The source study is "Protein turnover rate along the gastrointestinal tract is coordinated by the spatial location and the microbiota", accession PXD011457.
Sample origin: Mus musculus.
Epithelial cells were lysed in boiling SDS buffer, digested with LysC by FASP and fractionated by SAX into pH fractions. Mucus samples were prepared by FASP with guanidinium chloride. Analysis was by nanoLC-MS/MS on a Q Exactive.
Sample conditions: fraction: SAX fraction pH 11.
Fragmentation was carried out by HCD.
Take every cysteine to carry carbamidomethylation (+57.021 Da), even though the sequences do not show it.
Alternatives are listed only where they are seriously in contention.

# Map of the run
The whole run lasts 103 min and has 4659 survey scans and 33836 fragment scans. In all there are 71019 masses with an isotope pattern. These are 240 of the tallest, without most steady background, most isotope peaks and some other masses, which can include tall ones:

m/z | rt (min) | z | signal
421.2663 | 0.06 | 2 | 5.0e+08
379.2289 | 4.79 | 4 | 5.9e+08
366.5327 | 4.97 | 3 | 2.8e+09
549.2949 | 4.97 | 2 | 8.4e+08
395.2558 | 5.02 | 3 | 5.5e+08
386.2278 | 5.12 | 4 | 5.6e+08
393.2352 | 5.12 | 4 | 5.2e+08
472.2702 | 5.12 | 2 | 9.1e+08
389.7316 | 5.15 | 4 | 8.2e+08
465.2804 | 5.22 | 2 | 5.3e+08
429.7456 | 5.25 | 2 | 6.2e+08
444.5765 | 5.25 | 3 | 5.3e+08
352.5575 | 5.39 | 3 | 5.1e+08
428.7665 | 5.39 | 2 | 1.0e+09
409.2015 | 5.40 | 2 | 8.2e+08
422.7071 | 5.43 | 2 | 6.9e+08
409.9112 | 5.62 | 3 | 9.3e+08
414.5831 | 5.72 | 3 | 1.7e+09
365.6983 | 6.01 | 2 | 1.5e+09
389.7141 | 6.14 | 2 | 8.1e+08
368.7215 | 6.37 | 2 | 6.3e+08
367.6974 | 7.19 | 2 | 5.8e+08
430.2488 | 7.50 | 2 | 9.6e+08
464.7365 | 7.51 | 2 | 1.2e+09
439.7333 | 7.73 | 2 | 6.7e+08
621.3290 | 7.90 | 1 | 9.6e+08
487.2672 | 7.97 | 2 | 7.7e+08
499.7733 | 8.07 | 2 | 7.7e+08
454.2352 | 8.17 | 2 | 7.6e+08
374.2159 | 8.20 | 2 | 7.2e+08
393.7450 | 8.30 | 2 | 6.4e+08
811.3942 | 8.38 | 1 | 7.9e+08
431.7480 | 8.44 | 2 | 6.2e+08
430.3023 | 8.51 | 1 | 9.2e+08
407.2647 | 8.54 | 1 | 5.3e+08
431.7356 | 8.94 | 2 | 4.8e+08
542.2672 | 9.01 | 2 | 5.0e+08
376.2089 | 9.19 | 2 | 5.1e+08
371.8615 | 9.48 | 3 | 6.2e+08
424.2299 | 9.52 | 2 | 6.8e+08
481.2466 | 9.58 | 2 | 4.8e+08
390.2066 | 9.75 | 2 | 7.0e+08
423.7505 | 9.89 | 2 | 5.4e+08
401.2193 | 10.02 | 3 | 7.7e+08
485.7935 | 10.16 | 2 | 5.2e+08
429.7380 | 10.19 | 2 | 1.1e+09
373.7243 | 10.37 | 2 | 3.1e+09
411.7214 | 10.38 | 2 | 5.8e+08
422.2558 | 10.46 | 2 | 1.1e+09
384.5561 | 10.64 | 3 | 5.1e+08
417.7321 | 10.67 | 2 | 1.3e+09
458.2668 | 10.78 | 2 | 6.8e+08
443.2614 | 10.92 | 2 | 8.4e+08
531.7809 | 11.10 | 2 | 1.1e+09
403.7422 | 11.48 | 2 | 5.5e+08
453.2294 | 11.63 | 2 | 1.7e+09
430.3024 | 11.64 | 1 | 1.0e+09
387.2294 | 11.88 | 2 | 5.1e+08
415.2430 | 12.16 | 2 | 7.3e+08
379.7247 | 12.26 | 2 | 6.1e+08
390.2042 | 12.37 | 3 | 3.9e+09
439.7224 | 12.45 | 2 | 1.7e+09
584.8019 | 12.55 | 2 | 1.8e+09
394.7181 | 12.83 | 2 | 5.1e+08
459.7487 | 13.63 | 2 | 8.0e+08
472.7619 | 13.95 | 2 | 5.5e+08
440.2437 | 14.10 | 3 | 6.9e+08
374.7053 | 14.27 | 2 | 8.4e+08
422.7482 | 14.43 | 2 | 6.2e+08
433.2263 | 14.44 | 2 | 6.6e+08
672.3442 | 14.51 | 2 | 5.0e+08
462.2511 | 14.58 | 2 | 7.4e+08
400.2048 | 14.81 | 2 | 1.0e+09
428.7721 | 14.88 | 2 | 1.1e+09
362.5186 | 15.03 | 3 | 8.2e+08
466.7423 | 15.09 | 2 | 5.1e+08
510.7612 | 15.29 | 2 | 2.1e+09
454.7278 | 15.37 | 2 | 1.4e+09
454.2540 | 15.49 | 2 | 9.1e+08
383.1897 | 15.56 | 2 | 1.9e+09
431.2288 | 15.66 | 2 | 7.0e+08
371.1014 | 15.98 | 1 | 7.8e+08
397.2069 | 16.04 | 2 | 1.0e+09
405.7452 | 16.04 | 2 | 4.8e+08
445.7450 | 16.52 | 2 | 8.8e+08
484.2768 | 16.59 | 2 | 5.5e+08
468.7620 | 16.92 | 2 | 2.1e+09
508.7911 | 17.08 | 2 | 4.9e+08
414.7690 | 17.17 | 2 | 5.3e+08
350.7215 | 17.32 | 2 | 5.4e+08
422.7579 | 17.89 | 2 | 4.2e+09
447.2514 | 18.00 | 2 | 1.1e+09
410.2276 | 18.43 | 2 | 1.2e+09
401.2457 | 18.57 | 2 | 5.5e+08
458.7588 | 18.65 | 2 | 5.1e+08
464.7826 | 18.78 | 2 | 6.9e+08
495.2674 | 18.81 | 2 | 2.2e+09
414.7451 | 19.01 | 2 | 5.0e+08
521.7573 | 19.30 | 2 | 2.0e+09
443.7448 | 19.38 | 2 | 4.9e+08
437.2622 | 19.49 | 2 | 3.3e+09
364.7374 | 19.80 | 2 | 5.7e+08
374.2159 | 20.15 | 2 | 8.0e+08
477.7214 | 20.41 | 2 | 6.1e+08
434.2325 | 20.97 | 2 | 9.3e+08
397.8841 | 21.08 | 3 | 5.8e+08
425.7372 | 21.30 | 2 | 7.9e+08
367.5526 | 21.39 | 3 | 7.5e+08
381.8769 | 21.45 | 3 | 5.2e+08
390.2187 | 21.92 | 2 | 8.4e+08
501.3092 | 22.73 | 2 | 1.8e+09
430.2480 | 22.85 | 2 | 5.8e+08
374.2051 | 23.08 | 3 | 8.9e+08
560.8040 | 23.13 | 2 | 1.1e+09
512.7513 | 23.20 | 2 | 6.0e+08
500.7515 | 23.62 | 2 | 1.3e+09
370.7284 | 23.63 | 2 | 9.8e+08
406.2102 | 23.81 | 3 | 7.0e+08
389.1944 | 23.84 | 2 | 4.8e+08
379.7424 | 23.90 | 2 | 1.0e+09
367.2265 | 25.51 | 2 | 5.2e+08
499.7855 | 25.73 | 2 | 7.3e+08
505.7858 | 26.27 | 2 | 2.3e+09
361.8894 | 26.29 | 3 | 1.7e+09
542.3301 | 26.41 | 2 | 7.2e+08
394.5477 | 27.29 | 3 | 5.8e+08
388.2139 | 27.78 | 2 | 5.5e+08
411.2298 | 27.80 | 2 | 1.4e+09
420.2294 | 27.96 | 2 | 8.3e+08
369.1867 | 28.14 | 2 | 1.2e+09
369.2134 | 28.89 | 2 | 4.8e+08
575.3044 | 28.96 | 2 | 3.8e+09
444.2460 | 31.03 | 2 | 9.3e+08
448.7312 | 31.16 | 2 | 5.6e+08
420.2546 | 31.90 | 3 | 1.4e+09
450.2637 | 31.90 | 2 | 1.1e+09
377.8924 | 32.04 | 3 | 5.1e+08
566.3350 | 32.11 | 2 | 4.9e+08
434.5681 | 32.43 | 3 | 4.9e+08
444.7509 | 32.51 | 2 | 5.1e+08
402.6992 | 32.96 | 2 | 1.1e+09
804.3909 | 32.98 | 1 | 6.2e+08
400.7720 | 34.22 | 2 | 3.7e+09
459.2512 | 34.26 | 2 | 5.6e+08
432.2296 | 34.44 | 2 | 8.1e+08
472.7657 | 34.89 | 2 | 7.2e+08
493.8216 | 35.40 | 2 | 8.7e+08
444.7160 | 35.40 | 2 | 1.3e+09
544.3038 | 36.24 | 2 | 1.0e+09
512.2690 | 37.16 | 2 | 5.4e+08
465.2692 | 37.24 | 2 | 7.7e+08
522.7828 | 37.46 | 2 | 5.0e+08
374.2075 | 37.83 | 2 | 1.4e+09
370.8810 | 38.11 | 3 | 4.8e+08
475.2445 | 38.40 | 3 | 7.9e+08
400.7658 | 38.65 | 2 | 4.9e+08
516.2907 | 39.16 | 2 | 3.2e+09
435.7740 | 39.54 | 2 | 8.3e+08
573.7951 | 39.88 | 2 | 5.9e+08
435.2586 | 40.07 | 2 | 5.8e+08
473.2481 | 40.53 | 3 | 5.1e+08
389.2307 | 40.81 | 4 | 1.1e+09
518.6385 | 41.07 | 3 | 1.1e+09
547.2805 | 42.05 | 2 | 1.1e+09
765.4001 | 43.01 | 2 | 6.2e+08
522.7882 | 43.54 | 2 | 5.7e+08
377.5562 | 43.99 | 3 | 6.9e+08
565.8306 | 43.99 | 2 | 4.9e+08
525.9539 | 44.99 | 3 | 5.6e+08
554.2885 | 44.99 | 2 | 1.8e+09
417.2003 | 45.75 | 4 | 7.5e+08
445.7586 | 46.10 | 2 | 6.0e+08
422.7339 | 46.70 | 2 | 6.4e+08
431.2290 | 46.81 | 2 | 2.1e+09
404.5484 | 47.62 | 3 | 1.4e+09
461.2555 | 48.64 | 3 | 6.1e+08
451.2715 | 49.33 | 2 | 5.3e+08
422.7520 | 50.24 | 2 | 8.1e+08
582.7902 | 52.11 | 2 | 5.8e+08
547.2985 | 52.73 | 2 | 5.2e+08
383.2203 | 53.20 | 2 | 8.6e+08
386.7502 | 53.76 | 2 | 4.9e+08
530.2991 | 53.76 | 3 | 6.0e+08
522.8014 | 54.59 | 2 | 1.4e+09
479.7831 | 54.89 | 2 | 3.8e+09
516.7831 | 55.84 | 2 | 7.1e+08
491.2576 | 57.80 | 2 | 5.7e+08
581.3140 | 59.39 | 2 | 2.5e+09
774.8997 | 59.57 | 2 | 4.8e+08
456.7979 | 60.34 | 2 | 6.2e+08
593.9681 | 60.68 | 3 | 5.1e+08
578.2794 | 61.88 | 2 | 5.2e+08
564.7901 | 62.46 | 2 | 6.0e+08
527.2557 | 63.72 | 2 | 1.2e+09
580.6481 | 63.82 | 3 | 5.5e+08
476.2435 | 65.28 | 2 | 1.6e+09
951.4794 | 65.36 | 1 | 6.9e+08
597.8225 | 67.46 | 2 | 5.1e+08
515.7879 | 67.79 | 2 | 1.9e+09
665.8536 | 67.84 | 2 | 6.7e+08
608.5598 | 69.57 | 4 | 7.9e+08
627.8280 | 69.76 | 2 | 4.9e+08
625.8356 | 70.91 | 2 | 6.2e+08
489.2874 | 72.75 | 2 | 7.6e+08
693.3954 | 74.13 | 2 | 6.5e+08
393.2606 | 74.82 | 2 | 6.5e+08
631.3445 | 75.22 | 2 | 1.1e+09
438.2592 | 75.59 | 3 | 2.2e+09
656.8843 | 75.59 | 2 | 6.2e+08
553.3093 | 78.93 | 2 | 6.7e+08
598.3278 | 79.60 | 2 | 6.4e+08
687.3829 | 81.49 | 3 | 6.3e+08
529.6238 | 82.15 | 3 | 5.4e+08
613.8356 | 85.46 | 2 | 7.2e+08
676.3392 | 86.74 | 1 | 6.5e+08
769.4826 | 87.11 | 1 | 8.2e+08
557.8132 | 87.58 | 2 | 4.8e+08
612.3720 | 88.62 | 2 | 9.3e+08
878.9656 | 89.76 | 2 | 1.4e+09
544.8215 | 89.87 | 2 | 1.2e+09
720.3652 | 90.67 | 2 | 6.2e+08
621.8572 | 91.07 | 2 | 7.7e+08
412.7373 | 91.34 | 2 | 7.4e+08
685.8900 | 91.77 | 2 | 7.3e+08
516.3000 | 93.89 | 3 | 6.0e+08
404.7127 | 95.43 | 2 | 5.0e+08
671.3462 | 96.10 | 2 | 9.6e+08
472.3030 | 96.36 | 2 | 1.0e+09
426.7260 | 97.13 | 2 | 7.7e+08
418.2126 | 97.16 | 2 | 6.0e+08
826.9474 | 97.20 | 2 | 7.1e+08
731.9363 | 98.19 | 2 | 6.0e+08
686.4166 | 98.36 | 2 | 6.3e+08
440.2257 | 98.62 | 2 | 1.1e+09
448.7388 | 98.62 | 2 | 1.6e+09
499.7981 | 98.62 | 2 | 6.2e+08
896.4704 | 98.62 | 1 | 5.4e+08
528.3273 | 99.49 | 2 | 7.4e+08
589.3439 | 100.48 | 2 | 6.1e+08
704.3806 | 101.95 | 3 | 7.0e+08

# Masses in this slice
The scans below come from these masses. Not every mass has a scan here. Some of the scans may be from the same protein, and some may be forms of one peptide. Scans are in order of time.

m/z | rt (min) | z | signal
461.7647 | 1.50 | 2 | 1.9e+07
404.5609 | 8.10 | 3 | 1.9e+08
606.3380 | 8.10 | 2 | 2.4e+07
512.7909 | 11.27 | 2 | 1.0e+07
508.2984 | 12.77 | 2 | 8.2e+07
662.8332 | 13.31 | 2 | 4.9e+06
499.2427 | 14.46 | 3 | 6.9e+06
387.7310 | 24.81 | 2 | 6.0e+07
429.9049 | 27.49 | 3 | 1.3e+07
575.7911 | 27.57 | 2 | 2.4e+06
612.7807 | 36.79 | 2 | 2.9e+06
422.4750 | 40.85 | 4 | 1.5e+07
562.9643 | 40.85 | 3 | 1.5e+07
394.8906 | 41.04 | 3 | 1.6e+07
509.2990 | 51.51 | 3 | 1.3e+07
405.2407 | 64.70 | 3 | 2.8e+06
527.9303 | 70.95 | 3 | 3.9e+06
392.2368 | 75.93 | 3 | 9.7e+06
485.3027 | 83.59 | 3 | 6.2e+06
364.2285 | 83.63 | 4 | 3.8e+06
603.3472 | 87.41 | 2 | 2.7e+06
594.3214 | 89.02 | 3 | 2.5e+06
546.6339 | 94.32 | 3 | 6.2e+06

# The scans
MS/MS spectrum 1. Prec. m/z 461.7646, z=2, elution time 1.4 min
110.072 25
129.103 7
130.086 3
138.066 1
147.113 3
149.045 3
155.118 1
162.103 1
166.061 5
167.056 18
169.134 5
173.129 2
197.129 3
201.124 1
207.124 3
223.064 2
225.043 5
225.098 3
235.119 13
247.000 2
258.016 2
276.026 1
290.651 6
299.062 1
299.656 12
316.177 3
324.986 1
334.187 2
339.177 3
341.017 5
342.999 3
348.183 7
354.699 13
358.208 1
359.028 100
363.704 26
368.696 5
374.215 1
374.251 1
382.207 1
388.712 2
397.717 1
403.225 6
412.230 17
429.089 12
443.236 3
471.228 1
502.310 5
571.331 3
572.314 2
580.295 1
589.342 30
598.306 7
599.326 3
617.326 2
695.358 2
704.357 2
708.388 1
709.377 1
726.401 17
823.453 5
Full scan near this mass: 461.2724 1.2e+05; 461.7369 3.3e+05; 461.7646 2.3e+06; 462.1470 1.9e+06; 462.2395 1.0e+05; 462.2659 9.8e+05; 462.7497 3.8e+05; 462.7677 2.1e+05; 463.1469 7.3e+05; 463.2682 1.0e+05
Ranked matches:
- VPHSQARK, probability 99%
Source protein: sn-1-specific diacylglycerol lipase ABHD11 (Abhd11, Q8K4F5)
Identified fragments: immonium H (110.072), y(1)-H2O (129.103), y(1)-NH3 (130.086), y(1) (147.113), a(2) (169.134), b(2) (197.129), int PH-CO (207.124), int HS (225.098), int PH (235.119), b(3)-H2O (316.177), b(3) (334.187), y(6)-H2O 2+ (354.699), y(6) 2+ (363.704), y(3) (374.251), b(7) 2+ (388.712), y(7)-H2O 2+ (403.225), y(7) 2+ (412.230), int SQAR (443.236), y(4) (502.310), y(5)-H2O (571.331), y(5)-NH3 (572.314), y(5) (589.342), y(6)-H2O (708.388), y(6)-NH3 (709.377), y(6) (726.401), y(7) (823.453)

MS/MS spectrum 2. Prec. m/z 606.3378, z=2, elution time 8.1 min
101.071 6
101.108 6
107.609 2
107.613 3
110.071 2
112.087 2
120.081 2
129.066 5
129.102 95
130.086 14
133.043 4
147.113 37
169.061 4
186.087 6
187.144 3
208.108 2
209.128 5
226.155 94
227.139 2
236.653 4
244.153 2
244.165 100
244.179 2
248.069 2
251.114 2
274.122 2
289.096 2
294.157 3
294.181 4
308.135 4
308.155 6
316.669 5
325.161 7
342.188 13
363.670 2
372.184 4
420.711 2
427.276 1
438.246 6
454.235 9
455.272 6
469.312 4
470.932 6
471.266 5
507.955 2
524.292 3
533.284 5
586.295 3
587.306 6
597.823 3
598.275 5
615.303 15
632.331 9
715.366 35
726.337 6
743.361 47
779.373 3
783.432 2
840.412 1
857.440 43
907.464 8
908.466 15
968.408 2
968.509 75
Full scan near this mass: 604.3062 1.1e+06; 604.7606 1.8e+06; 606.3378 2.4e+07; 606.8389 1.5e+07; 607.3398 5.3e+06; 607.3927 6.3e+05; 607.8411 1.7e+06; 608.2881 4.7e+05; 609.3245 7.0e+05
Ranked matches:
- GQRLCQPKPK, probability 99%
Source protein: Large ribosomal subunit protein eL29 (Rpl29, P47915)
Identified fragments: immonium Q (101.071), immonium K (101.108), immonium R-NH3 (112.087), y(1)-H2O (129.102), y(1)-NH3 (130.086), immonium C(cam) (133.043), y(1) (147.113), b(2)-NH3 (169.061), b(2) (186.087), y(2)-H2O (226.155), y(2)-NH3 (227.139), y(2) (244.165), int LC (274.122), int CQ (289.096), b(5) 2+ (308.155), b(3)-NH3 (325.161), b(3) (342.188), b(6)-NH3 2+ (363.670), b(6) 2+ (372.184), b(7) 2+ (420.711), a(4) (427.276), b(4)-NH3 (438.246), b(4) (455.272), y(4) (469.312), b(9) 2+ (533.284), a(5) (587.306), p-NH3 2+ (597.823), b(5)-NH3 (598.275), b(5) (615.303), a(6) (715.366), b(6)-NH3 (726.337), b(6) (743.361), b(7) (840.412), b(8) (968.509)

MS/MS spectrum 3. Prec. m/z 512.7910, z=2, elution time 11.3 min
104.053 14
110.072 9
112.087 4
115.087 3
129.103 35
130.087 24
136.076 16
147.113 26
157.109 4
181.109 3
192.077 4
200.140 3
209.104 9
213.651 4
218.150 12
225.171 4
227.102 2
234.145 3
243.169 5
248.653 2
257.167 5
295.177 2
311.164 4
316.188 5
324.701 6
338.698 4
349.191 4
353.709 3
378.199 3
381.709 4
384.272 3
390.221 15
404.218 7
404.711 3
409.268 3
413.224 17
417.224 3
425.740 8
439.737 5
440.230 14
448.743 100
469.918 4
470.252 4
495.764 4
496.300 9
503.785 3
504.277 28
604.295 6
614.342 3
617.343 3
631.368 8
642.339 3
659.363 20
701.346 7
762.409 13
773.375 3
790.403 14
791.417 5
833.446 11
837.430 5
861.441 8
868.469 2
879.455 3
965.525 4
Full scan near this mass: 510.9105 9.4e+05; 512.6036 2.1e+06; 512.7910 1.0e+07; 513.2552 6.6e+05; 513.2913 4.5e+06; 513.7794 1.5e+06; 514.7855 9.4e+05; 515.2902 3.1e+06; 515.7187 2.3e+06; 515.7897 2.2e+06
Ranked matches:
- RIRSYMAK, probability 99%
Source protein: Large ribosomal subunit protein eL29 (Rpl29, P47915)
Identified fragments: immonium M (104.053), immonium R-NH3 (112.087), y(1)-H2O (129.103), y(1)-NH3 (130.087), immonium Y (136.076), y(1) (147.113), y(2)-H2O (200.140), y(2) (218.150), b(4)-NH3 2+ (248.653), b(4) 2+ (257.167), b(5) 2+ (338.698), y(3) (349.191), y(6) 2+ (378.199), b(6) 2+ (404.218), b(3)-NH3 (409.268), b(7) 2+ (439.737), b(4)-NH3 (496.300), p-H2O 2+ (503.785), p-NH3 2+ (504.277), b(5)-NH3 (659.363), b(6)-NH3 (790.403), b(7)-NH3 (861.441), y(7) (868.469)

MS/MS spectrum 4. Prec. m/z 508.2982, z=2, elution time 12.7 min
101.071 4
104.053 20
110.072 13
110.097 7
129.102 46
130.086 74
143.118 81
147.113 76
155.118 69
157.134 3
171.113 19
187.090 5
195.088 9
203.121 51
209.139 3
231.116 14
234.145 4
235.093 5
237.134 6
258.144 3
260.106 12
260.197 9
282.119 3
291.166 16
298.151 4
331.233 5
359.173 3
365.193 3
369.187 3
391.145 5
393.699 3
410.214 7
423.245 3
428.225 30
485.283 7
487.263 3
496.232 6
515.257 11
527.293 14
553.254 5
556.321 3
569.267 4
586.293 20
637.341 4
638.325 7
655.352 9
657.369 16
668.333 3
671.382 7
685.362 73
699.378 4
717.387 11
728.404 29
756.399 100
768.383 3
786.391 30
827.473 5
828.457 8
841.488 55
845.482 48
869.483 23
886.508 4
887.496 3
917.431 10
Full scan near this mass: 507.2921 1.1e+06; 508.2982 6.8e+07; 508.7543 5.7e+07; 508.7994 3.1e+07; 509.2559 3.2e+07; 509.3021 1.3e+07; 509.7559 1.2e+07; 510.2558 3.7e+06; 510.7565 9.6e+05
Ranked matches:
- AVSARAEAIK, probability 99%
Source protein: Large ribosomal subunit protein eL29 (Rpl29, P47915)
Identified fragments: y(1)-H2O (129.102), y(1)-NH3 (130.086), a(2) (143.118), y(1) (147.113), b(2) (171.113), b(3) (258.144), y(2) (260.197), y(3) (331.233), y(8) 2+ (423.245), b(5) (485.283), b(6) (556.321), a(7) (657.369), b(7)-NH3 (668.333), b(7) (685.362), a(8) (728.404), b(8) (756.399), y(8)-H2O (827.473), y(8)-NH3 (828.457), a(9) (841.488), y(8) (845.482), b(9) (869.483)
Likely also present: VMMQVHGSK/2 at m/z 508.75, with b(2) (231.116), y(2) (234.145), y(3) (291.166), y(4) (428.225), y(5) (527.293), y(6) (655.352), y(7) (786.391), y(8) (917.431)

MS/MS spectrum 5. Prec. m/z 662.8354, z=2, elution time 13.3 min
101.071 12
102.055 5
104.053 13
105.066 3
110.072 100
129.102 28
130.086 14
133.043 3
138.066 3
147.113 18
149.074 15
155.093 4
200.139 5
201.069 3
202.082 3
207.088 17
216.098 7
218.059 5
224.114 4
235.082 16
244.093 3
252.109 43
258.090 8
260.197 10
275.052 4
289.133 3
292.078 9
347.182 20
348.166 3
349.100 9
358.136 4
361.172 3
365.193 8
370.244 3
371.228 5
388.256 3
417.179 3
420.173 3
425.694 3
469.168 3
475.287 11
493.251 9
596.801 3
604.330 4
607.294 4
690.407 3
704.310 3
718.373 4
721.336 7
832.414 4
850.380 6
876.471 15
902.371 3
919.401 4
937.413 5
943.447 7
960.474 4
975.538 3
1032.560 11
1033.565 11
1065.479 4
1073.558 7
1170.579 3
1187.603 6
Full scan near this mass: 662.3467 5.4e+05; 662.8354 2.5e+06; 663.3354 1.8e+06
Ranked matches:
- HNLQNNESQLK, probability 99%
Source protein: Structural maintenance of chromosomes protein 2 (Smc2, Q8CG48)
Identified fragments: immonium Q (101.071), immonium E (102.055), immonium H (110.072), y(1)-H2O (129.102), y(1)-NH3 (130.086), y(1) (147.113), int SQ (216.098), a(2) (224.114), b(2)-NH3 (235.082), int NE (244.093), b(2) (252.109), y(2) (260.197), b(3)-H2O (347.182), b(3)-NH3 (348.166), int NNE (358.136), b(6) 2+ (361.172), b(3) (365.193), y(3)-H2O (370.244), y(3)-NH3 (371.228), y(3) (388.256), b(7)-NH3 2+ (417.179), b(7) 2+ (425.694), y(4) (475.287), b(4) (493.251), y(5) (604.330), b(5) (607.294), b(6)-NH3 (704.310), y(6) (718.373), b(6) (721.336), y(7) (832.414), b(7) (850.380), b(8)-H2O (919.401), b(8) (937.413), y(8)-NH3 (943.447), y(8) (960.474), b(9) (1065.479), y(9) (1073.558), y(10)-NH3 (1170.579), y(10) (1187.603)

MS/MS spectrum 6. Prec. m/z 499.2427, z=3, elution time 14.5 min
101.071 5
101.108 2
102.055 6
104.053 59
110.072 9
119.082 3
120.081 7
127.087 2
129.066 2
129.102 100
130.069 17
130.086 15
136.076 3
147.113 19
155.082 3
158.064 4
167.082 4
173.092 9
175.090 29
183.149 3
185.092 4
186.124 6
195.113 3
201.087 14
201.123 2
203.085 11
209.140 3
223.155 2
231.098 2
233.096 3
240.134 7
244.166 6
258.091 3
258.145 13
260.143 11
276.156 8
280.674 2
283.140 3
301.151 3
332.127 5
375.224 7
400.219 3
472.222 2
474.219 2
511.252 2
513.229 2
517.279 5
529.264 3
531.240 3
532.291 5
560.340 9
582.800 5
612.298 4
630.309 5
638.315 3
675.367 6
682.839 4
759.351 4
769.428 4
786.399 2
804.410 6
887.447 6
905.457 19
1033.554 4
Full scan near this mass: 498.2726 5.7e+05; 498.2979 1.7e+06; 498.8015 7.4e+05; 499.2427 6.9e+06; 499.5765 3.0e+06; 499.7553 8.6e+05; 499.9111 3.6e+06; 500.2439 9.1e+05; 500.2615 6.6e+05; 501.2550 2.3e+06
Ranked matches:
- MAEMKTEDGKVEK, probability 99%
Source protein: Vacuolar protein sorting-associated protein 26A (Vps26a, P40336)
Identified fragments: immonium K (101.108), immonium E (102.055), immonium M (104.053), y(1)-H2O (129.102), y(2)-NH3 2+ (130.069), y(1)-NH3 (130.086), y(1) (147.113), int AE-CO (173.092), a(2) (175.090), int GK (186.124), int AE (201.087), b(2) (203.085), int TE (231.098), y(2)-H2O (258.145), int MK (260.143), y(2) (276.156), y(5) 2+ (280.674), int DGK (301.151), b(3) (332.127), y(3) (375.224), int DGKV (400.219), int KTED (474.219), y(9) 2+ (517.279), y(5) (560.340), y(10) 2+ (582.800), y(11)-H2O 2+ (638.315), y(6) (675.367), y(12) 2+ (682.839), y(7)-H2O (786.399), y(7) (804.410), y(8)-H2O (887.447), y(8) (905.457), y(9) (1033.554)

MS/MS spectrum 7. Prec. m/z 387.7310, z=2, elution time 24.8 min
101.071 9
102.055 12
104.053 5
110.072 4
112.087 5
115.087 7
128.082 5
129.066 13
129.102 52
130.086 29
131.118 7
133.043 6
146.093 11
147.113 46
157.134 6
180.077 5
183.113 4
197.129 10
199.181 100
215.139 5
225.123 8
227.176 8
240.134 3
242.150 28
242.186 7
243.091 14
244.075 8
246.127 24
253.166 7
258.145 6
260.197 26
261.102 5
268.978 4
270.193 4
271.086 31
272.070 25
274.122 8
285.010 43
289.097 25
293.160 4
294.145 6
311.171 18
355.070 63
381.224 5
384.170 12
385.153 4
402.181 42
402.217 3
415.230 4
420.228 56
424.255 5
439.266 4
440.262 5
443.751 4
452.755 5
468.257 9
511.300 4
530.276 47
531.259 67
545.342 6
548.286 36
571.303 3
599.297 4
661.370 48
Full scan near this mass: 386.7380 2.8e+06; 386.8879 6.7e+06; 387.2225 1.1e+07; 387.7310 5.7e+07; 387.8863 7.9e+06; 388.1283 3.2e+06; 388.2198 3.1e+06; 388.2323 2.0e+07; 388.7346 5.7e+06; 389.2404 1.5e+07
Ranked matches:
- AGLLCLK, probability 90%
Source protein: Selection and upkeep of intraepithelial T-cells protein 11 (Skint11, A7XV14)
Identified fragments: a(2) (101.071), b(2) (129.066), y(1)-H2O (129.102), y(1)-NH3 (130.086), immonium C(cam) (133.043), y(1) (147.113), b(3) (242.150), y(2)-H2O (242.186), y(2) (260.197), y(3)-H2O (402.217), y(3) (420.228)

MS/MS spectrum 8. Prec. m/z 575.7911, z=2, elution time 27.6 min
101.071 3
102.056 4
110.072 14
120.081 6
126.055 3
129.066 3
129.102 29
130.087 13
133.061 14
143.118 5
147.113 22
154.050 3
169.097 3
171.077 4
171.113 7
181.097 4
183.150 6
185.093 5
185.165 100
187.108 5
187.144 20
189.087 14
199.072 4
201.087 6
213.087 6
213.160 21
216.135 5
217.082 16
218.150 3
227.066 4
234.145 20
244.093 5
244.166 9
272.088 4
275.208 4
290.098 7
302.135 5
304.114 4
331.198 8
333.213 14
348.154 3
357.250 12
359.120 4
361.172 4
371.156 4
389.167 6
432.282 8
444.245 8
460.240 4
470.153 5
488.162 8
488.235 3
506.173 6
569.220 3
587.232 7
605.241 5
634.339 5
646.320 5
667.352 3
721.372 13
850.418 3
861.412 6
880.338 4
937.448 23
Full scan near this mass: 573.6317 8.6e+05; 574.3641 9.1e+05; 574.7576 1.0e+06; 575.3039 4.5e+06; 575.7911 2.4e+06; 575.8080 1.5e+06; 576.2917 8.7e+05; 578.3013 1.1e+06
Ranked matches:
- DQDAFEAVKK, probability 90%
Source protein: Structural maintenance of chromosomes protein 2 (Smc2, Q8CG48)
Identified fragments: immonium Q (101.071), immonium E (102.056), immonium F (120.081), y(1)-H2O (129.102), y(1)-NH3 (130.087), y(1) (147.113), b(2)-NH3 (227.066), b(2) (244.093), y(2) (275.208), y(3)-NH3 (357.250), b(3) (359.120)
Likely also present: LVSESSDVVSK/2 at m/z 575.30, with b(2) (213.160), y(2) (234.145), y(3) (333.213), y(4) (432.282), y(6) (634.339), y(7) (721.372), y(8) (850.418), y(9) (937.448)

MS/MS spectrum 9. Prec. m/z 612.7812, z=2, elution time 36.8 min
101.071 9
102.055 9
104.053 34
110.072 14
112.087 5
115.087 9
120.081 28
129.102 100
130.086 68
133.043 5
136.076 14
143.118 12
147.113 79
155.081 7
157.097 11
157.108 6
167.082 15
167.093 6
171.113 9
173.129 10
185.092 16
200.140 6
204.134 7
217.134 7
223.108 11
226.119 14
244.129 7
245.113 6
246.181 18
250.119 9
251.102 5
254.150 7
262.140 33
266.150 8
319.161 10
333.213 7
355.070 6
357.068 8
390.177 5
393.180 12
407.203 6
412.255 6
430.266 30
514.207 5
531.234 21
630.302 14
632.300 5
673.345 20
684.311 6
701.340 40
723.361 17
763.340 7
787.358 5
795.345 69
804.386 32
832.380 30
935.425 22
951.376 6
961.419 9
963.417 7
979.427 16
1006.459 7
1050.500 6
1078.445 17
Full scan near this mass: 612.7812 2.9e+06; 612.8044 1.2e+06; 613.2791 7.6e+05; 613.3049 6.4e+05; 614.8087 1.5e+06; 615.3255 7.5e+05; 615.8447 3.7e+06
Ranked matches:
- RNMEVAMMDK, probability 99%
Source protein: Apoptosis-stimulating of p53 protein 1 (Ppp1r13b, Q62415)
Identified fragments: immonium E (102.055), immonium M (104.053), immonium R-NH3 (112.087), y(1)-H2O (129.102), y(1)-NH3 (130.086), y(1) (147.113), y(2)-H2O (244.129), y(2)-NH3 (245.113), y(2) (262.140), y(3) (393.180), b(4)-NH3 (514.207), b(4) (531.234), b(5) (630.302), a(6) (673.345), b(6)-NH3 (684.311), b(6) (701.340), a(7) (804.386), b(7) (832.380), a(8) (935.425), b(8) (963.417), b(9) (1078.445)

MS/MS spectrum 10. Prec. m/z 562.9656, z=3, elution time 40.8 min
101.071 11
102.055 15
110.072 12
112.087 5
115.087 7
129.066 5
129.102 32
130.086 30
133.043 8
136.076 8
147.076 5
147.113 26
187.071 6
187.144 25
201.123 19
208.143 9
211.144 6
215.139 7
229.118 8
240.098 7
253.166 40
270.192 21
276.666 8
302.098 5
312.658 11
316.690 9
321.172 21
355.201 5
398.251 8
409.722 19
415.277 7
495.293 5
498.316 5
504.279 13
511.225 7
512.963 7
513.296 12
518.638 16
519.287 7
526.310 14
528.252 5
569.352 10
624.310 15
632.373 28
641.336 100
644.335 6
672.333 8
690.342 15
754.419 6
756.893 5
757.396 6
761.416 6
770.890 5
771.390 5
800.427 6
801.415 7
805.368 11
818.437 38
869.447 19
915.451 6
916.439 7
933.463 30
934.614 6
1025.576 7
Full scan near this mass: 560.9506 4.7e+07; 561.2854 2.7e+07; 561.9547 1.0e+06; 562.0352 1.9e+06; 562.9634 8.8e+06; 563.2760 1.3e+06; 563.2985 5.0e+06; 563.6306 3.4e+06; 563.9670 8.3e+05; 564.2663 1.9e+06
Ranked matches:
- LRQQDLDGELRSEK, probability 99%
Source protein: Cell division cycle 5-like protein (Cdc5l, Q6A068)
Identified fragments: immonium Q (101.071), immonium E (102.055), immonium R-NH3 (112.087), y(1)-H2O (129.102), y(1)-NH3 (130.086), y(1) (147.113), int GE (187.071), int DL-CO (201.123), int DL (229.118), b(2)-NH3 (253.166), b(2) (270.192), int DGE (302.098), b(5)-NH3 2+ (312.658), y(5) 2+ (316.690), b(5) 2+ (321.172), b(3) (398.251), y(7) 2+ (409.722), a(4) (498.316), y(4) (519.287), b(4) (526.310), int RQQD (528.252), b(5)-NH3 (624.310), y(5) (632.373), b(5) (641.336), b(6) (754.419), y(6) (761.416), b(13) 2+ (770.890), b(13) 2+ iso1 (771.390), y(7)-H2O (800.427), y(7)-NH3 (801.415), y(7) (818.437), b(7) (869.447), y(8)-H2O (915.451), y(8)-NH3 (916.439), y(8) (933.463)

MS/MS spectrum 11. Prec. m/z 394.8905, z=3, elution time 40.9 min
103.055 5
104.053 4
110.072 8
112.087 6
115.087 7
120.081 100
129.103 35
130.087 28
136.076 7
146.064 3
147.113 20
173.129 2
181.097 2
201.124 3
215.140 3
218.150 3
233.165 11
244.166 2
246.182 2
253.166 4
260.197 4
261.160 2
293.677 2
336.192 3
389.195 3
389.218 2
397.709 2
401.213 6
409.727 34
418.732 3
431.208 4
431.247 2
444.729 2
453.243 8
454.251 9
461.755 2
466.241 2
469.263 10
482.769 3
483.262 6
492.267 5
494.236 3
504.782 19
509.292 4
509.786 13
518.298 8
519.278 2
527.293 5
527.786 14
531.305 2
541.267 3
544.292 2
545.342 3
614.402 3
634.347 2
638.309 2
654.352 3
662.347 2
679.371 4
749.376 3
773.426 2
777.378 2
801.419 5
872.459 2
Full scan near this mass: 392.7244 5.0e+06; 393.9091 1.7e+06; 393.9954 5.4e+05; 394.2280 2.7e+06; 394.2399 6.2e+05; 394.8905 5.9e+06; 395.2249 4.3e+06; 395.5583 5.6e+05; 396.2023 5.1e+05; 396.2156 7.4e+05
Ranked matches:
- FLRNMRFAK, probability 99%
Source protein: Large ribosomal subunit protein eL29 (Rpl29, P47915)
Identified fragments: immonium M (104.053), immonium R-NH3 (112.087), immonium F (120.081), y(1)-H2O (129.103), y(1)-NH3 (130.087), y(1) (147.113), y(2)-NH3 (201.124), y(2) (218.150), a(2) (233.165), b(2) (261.160), p-NH3 3+ (389.218), b(6)-NH3 2+ (401.213), b(6) 2+ (409.727), y(7)-NH3 2+ (453.243), y(7) 2+ (461.755), b(7) 2+ (483.262), y(8)-NH3 2+ (509.786), y(8) 2+ (518.298), b(4) (531.305), a(5) (634.347), b(5) (662.347), y(6)-NH3 (749.376), b(6)-NH3 (801.419)

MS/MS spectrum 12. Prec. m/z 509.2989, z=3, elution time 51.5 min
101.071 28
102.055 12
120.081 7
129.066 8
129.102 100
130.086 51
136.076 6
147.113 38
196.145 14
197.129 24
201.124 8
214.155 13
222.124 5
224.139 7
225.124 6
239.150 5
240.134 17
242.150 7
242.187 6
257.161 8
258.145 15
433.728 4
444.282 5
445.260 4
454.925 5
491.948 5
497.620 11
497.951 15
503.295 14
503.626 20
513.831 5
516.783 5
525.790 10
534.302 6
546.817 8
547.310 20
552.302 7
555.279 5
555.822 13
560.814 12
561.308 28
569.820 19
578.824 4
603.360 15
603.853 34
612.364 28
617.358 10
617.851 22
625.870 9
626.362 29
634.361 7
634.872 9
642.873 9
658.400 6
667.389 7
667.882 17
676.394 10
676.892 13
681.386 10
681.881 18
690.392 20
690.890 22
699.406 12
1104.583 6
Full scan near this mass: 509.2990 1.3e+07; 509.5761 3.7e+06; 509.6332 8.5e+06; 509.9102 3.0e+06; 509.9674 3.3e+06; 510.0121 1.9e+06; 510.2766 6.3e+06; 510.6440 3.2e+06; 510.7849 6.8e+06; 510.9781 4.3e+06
Ranked matches:
- QLEEARRLAALQK, probability 99%
Source protein: Cell division cycle 5-like protein (Cdc5l, Q6A068)
Identified fragments: a(1) (101.071), immonium E (102.055), y(1)-H2O (129.102), y(1)-NH3 (130.086), y(1) (147.113), a(2) (214.155), b(2)-H2O (224.139), b(2)-NH3 (225.124), b(2) (242.150), y(2)-H2O (257.161), y(2)-NH3 (258.145), b(7)-NH3 2+ (433.728), p-H2O 3+ (503.295), p-NH3 3+ (503.626), y(9) 2+ (513.831), b(9)-NH3 2+ (525.790), b(9) 2+ (534.302), b(10)-H2O 2+ (560.814), b(10)-NH3 2+ (561.308), b(10) 2+ (569.820), b(11)-H2O 2+ (617.358), b(11)-NH3 2+ (617.851), b(11) 2+ (626.362), y(11)-NH3 2+ (634.361), y(11) 2+ (642.873), b(12)-H2O 2+ (681.386), b(12)-NH3 2+ (681.881), b(12) 2+ (690.392), b(12) 2+ iso1 (690.890)

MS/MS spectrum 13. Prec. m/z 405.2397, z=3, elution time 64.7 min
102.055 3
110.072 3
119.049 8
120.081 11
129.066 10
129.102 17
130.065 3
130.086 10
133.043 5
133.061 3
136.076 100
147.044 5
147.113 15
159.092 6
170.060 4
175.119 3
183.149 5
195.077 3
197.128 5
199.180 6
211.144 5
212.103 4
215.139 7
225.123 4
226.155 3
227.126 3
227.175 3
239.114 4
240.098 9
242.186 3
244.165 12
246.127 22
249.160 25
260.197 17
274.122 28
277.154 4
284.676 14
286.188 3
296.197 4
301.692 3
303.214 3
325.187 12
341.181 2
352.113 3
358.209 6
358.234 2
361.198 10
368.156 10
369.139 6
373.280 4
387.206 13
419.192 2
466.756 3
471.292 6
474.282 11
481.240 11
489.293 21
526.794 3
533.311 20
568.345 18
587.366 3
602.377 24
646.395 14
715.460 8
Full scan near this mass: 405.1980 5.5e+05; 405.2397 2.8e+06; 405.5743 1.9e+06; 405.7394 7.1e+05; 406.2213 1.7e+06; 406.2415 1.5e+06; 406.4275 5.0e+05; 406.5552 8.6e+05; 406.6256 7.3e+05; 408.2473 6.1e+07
Ranked matches:
- QQEIILWRK, probability 99%
Source protein: Vacuolar protein sorting-associated protein 26A (Vps26a, P40336)
Identified fragments: immonium E (102.055), y(1)-H2O (129.102), y(1)-NH3 (130.086), y(1) (147.113), immonium W (159.092), b(2)-H2O (239.114), b(2)-NH3 (240.098), y(2)-NH3 (286.188), y(4) 2+ (301.692), y(2) (303.214), y(5) 2+ (358.234), b(3)-H2O (368.156), b(3)-NH3 (369.139), b(4)-H2O (481.240), y(3) (489.293), y(4) (602.377), y(5) (715.460)

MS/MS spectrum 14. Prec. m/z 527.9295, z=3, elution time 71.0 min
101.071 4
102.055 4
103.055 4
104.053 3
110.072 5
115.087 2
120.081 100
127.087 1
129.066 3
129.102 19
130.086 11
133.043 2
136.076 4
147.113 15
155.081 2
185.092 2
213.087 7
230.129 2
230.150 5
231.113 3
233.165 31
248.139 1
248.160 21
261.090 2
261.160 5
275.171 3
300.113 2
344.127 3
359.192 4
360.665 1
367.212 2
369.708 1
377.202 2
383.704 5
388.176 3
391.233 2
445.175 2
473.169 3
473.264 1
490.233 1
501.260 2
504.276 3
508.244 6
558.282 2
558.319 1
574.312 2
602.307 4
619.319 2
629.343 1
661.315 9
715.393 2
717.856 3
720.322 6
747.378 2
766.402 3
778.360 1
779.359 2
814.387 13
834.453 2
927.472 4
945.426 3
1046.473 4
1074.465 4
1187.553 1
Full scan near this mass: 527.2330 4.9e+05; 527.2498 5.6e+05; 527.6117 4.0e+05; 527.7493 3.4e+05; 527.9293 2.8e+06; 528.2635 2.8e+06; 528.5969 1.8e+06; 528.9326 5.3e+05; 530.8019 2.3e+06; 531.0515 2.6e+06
Ranked matches:
- FLACRLTPDMETK, probability 99%
Source protein: Integrator complex subunit 3 (Ints3, Q7TPD0)
Identified fragments: immonium E (102.055), immonium M (104.053), immonium F (120.081), y(1)-H2O (129.102), y(1)-NH3 (130.086), immonium C(cam) (133.043), y(1) (147.113), int PD-CO (185.092), int PD (213.087), y(2)-H2O (230.150), a(2) (233.165), y(2) (248.160), int ME (261.090), b(2) (261.160), int PDM (344.127), y(3)-H2O (359.192), y(6) 2+ (360.665), y(3) (377.202), int ACR (388.176), int TPDM (445.175), int PDME (473.169), y(4)-H2O (490.233), int LACR (501.260), y(4) (508.244), y(11) 2+ (661.315), y(12) 2+ (717.856), y(6) (720.322)

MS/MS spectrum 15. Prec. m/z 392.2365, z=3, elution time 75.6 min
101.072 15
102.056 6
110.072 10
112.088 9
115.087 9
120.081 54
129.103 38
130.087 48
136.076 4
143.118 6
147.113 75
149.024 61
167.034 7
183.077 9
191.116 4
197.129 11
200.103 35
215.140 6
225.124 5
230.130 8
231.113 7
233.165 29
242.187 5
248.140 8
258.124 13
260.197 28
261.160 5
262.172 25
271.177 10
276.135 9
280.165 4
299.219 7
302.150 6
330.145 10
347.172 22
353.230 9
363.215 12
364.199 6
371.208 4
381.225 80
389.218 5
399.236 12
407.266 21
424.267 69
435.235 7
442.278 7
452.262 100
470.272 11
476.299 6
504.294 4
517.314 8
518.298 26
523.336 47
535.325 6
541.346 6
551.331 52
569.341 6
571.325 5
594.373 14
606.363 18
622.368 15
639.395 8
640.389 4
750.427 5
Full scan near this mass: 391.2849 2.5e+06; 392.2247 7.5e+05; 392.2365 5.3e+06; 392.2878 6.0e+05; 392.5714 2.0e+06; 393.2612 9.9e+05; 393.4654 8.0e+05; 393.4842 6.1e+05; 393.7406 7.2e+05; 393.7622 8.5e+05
Ranked matches:
- ELRAVAQFIK, probability 99%
Source protein: Serine protease 32 (Prss32, E9Q409)
Identified fragments: immonium Q (101.072), a(1) (102.056), immonium R-NH3 (112.088), immonium F (120.081), y(1)-H2O (129.103), y(1)-NH3 (130.087), y(1) (147.113), b(3)-H2O 2+ (191.116), int AQ (200.103), a(2) (215.140), b(2)-H2O (225.124), int FI-CO (233.165), y(2)-H2O (242.187), int QF-CO (248.140), y(2) (260.197), int FI (261.160), int QF (276.135), int AQF (347.172), b(3)-H2O (381.225), int QFI (389.218), b(3) (399.236), y(3) (407.266), a(4) (442.278), b(4)-H2O (452.262), b(4) (470.272), y(4)-H2O (517.314), y(4)-NH3 (518.298), y(9) 2+ (523.336), y(4) (535.325), a(5) (541.346), b(5)-H2O (551.331), b(5) (569.341), y(5) (606.363), b(6)-H2O (622.368), b(7)-H2O (750.427)

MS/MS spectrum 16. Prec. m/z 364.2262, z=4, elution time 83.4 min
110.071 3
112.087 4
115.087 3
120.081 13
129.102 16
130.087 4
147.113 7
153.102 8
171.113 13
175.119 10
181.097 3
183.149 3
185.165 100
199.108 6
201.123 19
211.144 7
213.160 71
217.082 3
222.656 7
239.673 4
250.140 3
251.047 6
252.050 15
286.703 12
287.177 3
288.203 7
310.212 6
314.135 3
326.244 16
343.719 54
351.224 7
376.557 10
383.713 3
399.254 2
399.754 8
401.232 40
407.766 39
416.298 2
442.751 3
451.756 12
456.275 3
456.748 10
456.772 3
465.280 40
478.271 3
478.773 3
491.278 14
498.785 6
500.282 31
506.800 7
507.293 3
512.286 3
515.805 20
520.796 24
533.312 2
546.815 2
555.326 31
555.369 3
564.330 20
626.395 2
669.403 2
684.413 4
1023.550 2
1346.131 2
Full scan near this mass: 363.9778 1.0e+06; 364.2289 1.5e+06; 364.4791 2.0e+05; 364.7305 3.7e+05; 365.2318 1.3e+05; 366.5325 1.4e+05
Ranked matches:
- IVIPTDLERLRK selected as M+1, probability 90%
Source protein: Syntaxin-17 (Stx17, Q9D0I4)
Identified fragments: immonium R-NH3 (112.087), y(1)-H2O (129.102), y(1)-NH3 (130.087), y(1) (147.113), int PT-CO (171.113), int PT-H2O (181.097), int IP-CO (183.149), a(2) (185.165), int PT (199.108), int IP (211.144), b(2) (213.160), int TD (217.082), y(4) 2+ (286.703), int VIP (310.212), int PTD (314.135), b(3) (326.244), y(5) 2+ (351.224), y(9) 3+ (376.557), y(6)-NH3 2+ (399.254), y(6)-NH3 2+ iso1 (399.754), y(6) 2+ (407.766), y(3) (416.298), y(7)-H2O 2+ (456.275), y(7)-H2O 2+ iso1 (456.772), y(7) 2+ (465.280), y(8)-H2O 2+ (506.800), y(8)-NH3 2+ (507.293), y(8) 2+ (515.805), y(9)-H2O 2+ (555.326), y(4)-NH3 (555.369), y(9) 2+ (564.330), y(5)-NH3 (684.413)

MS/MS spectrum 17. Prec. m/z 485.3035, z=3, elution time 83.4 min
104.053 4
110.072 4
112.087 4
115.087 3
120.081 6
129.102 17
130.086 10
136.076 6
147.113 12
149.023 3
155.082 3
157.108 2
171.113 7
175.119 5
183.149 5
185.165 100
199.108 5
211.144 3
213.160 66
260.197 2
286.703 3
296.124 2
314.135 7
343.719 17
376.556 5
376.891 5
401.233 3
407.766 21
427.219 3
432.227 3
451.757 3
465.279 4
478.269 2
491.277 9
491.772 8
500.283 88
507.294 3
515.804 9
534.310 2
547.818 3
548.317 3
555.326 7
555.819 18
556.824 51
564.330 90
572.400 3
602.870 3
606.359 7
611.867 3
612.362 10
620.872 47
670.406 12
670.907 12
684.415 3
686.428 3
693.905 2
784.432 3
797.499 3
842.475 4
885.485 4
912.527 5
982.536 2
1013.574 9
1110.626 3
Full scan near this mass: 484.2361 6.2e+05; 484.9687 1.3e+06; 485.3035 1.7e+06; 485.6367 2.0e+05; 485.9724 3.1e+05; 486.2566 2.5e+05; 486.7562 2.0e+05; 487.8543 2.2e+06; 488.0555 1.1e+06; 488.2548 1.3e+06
Ranked matches:
- IVIPTDLERLRK selected as M+1, probability 99%
Source protein: Syntaxin-17 (Stx17, Q9D0I4)
Identified fragments: immonium R-NH3 (112.087), y(1)-H2O (129.102), y(1)-NH3 (130.086), y(1) (147.113), int PT-CO (171.113), int IP-CO (183.149), a(2) (185.165), int PT (199.108), int IP (211.144), b(2) (213.160), y(4) 2+ (286.703), int PTD-H2O (296.124), int PTD (314.135), y(9) 3+ (376.556), y(9) 3+ iso1 (376.891), y(6) 2+ (407.766), int IPTD (427.219), y(7) 2+ (465.279), y(8)-NH3 2+ (507.294), y(8) 2+ (515.804), y(9)-H2O 2+ (555.326), y(9)-NH3 2+ (555.819), y(9) 2+ (564.330), y(4) (572.400), y(10)-H2O 2+ (611.867), y(10)-NH3 2+ (612.362), y(10) 2+ (620.872), y(11) 2+ (670.406), y(11) 2+ iso1 (670.907), y(5)-NH3 (684.415), y(6)-NH3 (797.499), y(7)-NH3 (912.527), y(8)-NH3 (1013.574), y(9)-NH3 (1110.626)

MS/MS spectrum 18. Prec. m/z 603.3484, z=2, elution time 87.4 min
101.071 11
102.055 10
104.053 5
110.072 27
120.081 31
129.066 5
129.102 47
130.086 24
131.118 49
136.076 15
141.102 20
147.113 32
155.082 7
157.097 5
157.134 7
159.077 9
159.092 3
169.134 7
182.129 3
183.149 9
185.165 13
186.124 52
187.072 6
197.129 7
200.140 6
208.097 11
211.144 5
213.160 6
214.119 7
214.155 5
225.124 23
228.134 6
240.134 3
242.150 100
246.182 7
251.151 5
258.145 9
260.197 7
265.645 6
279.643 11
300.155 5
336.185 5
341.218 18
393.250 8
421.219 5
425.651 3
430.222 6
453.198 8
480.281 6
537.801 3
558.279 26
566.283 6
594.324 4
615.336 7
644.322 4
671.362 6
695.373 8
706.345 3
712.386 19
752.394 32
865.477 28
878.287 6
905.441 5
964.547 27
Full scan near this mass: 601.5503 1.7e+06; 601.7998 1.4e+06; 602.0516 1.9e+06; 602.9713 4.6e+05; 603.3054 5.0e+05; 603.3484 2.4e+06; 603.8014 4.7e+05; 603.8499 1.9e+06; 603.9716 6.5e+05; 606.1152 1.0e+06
Ranked matches:
- LQVLGTNSFVK, probability 99%
Source protein: Protein EFR3 homolog A (Efr3a, Q8BG67)
Identified fragments: immonium Q (101.071), immonium F (120.081), y(1)-H2O (129.102), y(1)-NH3 (130.086), y(1) (147.113), int GT (159.077), int VL-CO (185.165), int QV-CO (200.140), int VL (213.160), a(2) (214.155), b(2)-NH3 (225.124), int QV (228.134), b(2) (242.150), y(2) (246.182), b(3) (341.218), y(3) (393.250), y(4) (480.281), y(10)-H2O 2+ (537.801), y(5) (594.324), y(6) (695.373), y(7) (752.394), y(8) (865.477), y(9) (964.547)

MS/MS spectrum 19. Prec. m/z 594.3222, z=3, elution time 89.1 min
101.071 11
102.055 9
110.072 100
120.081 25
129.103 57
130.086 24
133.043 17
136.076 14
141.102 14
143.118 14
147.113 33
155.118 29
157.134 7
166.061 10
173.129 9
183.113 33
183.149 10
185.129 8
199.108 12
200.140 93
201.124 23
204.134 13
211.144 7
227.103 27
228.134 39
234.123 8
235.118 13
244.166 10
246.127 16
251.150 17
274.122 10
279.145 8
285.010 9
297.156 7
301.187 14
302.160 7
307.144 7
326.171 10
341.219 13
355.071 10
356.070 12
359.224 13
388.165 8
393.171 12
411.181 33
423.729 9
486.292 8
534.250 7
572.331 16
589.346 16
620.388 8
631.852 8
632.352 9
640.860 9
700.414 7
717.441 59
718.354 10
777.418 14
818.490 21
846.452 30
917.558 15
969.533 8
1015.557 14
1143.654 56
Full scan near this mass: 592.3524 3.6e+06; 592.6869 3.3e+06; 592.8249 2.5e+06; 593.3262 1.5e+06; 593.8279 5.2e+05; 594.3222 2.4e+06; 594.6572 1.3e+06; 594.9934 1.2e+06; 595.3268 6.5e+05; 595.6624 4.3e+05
Ranked matches:
- NLCIHPEVTPLRFGK, probability 99%
Source protein: General transcription and DNA repair factor IIH helicase subunit XPD (Ercc2, O08811)
Identified fragments: immonium E (102.055), immonium H (110.072), immonium F (120.081), y(1)-H2O (129.103), y(1)-NH3 (130.086), immonium C(cam) (133.043), y(1) (147.113), int VT-CO (173.129), int VT-H2O (183.113), int PL-CO (183.149), int TP (199.108), a(2) (200.140), int VT (201.124), y(2) (204.134), int PL (211.144), int PE (227.103), b(2) (228.134), int HP (235.118), int LC-CO (246.127), int IH (251.150), int LC (274.122), int PEV (326.171), y(6) 2+ (359.224), b(3) (388.165), int CIH (411.181), y(10) 2+ (572.331), y(5) (620.388), y(11)-H2O 2+ (631.852), y(11)-NH3 2+ (632.352), y(11) 2+ (640.860), y(6)-NH3 (700.414), y(6) (717.441), y(13) 2+ (777.418), y(7) (818.490), y(8) (917.558), y(10) (1143.654)

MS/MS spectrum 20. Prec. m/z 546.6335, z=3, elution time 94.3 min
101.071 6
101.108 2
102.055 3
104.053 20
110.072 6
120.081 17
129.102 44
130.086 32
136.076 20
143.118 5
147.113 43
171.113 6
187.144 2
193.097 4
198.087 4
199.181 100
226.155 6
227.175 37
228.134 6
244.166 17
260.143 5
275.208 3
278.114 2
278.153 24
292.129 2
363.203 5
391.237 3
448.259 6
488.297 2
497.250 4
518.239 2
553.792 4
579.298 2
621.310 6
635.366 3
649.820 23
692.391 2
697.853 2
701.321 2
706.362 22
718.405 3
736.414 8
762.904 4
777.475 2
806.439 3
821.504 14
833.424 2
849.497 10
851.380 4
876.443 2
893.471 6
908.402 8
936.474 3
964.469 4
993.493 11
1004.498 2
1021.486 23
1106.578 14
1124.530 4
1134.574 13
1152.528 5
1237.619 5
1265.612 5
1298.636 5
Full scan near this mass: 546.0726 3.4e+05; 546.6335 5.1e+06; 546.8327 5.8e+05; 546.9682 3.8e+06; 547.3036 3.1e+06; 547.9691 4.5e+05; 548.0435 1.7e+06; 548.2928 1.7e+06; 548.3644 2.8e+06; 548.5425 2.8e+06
Ranked matches:
- ILLGGYQSRAMGLMK, probability 99%
Source protein: Cell division cycle 5-like protein (Cdc5l, Q6A068)
Identified fragments: immonium Q (101.071), immonium K (101.108), immonium M (104.053), y(1)-H2O (129.102), y(1)-NH3 (130.086), immonium Y (136.076), int LG-CO (143.118), y(1) (147.113), int LG (171.113), a(2) (199.181), b(2) (227.175), int LGG (228.134), y(2)-H2O (260.143), int GGY (278.114), y(2) (278.153), int YQ (292.129), y(3) (391.237), y(4) (448.259), y(5) (579.298), y(11) 2+ (621.310), y(12) 2+ (649.820), y(13)-NH3 2+ (697.853), y(13) 2+ (706.362), y(14) 2+ (762.904), y(7) (806.439), y(8)-NH3 (876.443), y(8) (893.471), y(9)-NH3 (1004.498), y(12) (1298.636)

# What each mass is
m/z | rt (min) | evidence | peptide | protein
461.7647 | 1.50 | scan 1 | VPHSQARK | Abhd11
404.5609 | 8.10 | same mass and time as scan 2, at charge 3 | GQRLCQPKPK | Rpl29
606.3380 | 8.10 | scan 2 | GQRLCQPKPK | Rpl29
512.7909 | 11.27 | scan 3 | RIRSYMAK | Rpl29
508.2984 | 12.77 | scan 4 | AVSARAEAIK | Rpl29
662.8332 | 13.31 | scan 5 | HNLQNNESQLK | Smc2
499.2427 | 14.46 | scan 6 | MAEMKTEDGKVEK | Vps26a
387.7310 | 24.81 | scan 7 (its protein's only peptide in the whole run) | AGLLCLK | Skint11 (rests on one peptide)
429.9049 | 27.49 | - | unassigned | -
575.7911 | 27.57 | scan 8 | DQDAFEAVKK | Smc2
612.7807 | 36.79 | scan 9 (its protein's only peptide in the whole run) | RNMEVAMMDK | Ppp1r13b (rests on one peptide)
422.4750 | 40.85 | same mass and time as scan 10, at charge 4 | LRQQDLDGELRSEK | Cdc5l
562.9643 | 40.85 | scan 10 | LRQQDLDGELRSEK | Cdc5l
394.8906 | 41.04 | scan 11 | FLRNMRFAK | Rpl29
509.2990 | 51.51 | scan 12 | QLEEARRLAALQK | Cdc5l
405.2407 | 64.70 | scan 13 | QQEIILWRK | Vps26a
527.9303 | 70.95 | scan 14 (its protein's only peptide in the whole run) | FLACRLTPDMETK | Ints3 (rests on one peptide)
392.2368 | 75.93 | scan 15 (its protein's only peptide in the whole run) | ELRAVAQFIK | Prss32 (rests on one peptide)
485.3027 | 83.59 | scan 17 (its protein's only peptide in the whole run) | IVIPTDLERLRK selected as M+1 | Stx17 (rests on one peptide)
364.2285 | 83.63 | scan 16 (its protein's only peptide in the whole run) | IVIPTDLERLRK selected as M+1 | Stx17 (rests on one peptide)
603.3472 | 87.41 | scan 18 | LQVLGTNSFVK | Efr3a
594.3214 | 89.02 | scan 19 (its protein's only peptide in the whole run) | NLCIHPEVTPLRFGK | Ercc2 (rests on one peptide)
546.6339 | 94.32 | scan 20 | ILLGGYQSRAMGLMK | Cdc5l

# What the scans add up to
- Scans 2, 3, 4 and 11: 4 peptides of Large ribosomal subunit protein eL29 (Rpl29, P47915). These scans cover residues 39-47, 64-73 and 105-122 of its 160 residues.
- Scans 5 and 8: 2 peptides of Structural maintenance of chromosomes protein 2 (Smc2, Q8CG48). These scans cover residues 447-456 and 899-909 of its 1191 residues.
- Scans 6 and 13: 2 peptides of Vacuolar protein sorting-associated protein 26A (Vps26a, P40336). These scans cover residues 26-38 and 289-297 of its 327 residues.
- Scans 10, 12 and 20: 3 peptides of Cell division cycle 5-like protein (Cdc5l, Q6A068). These scans cover residues 175-187, 242-255 and 719-733 of its 802 residues.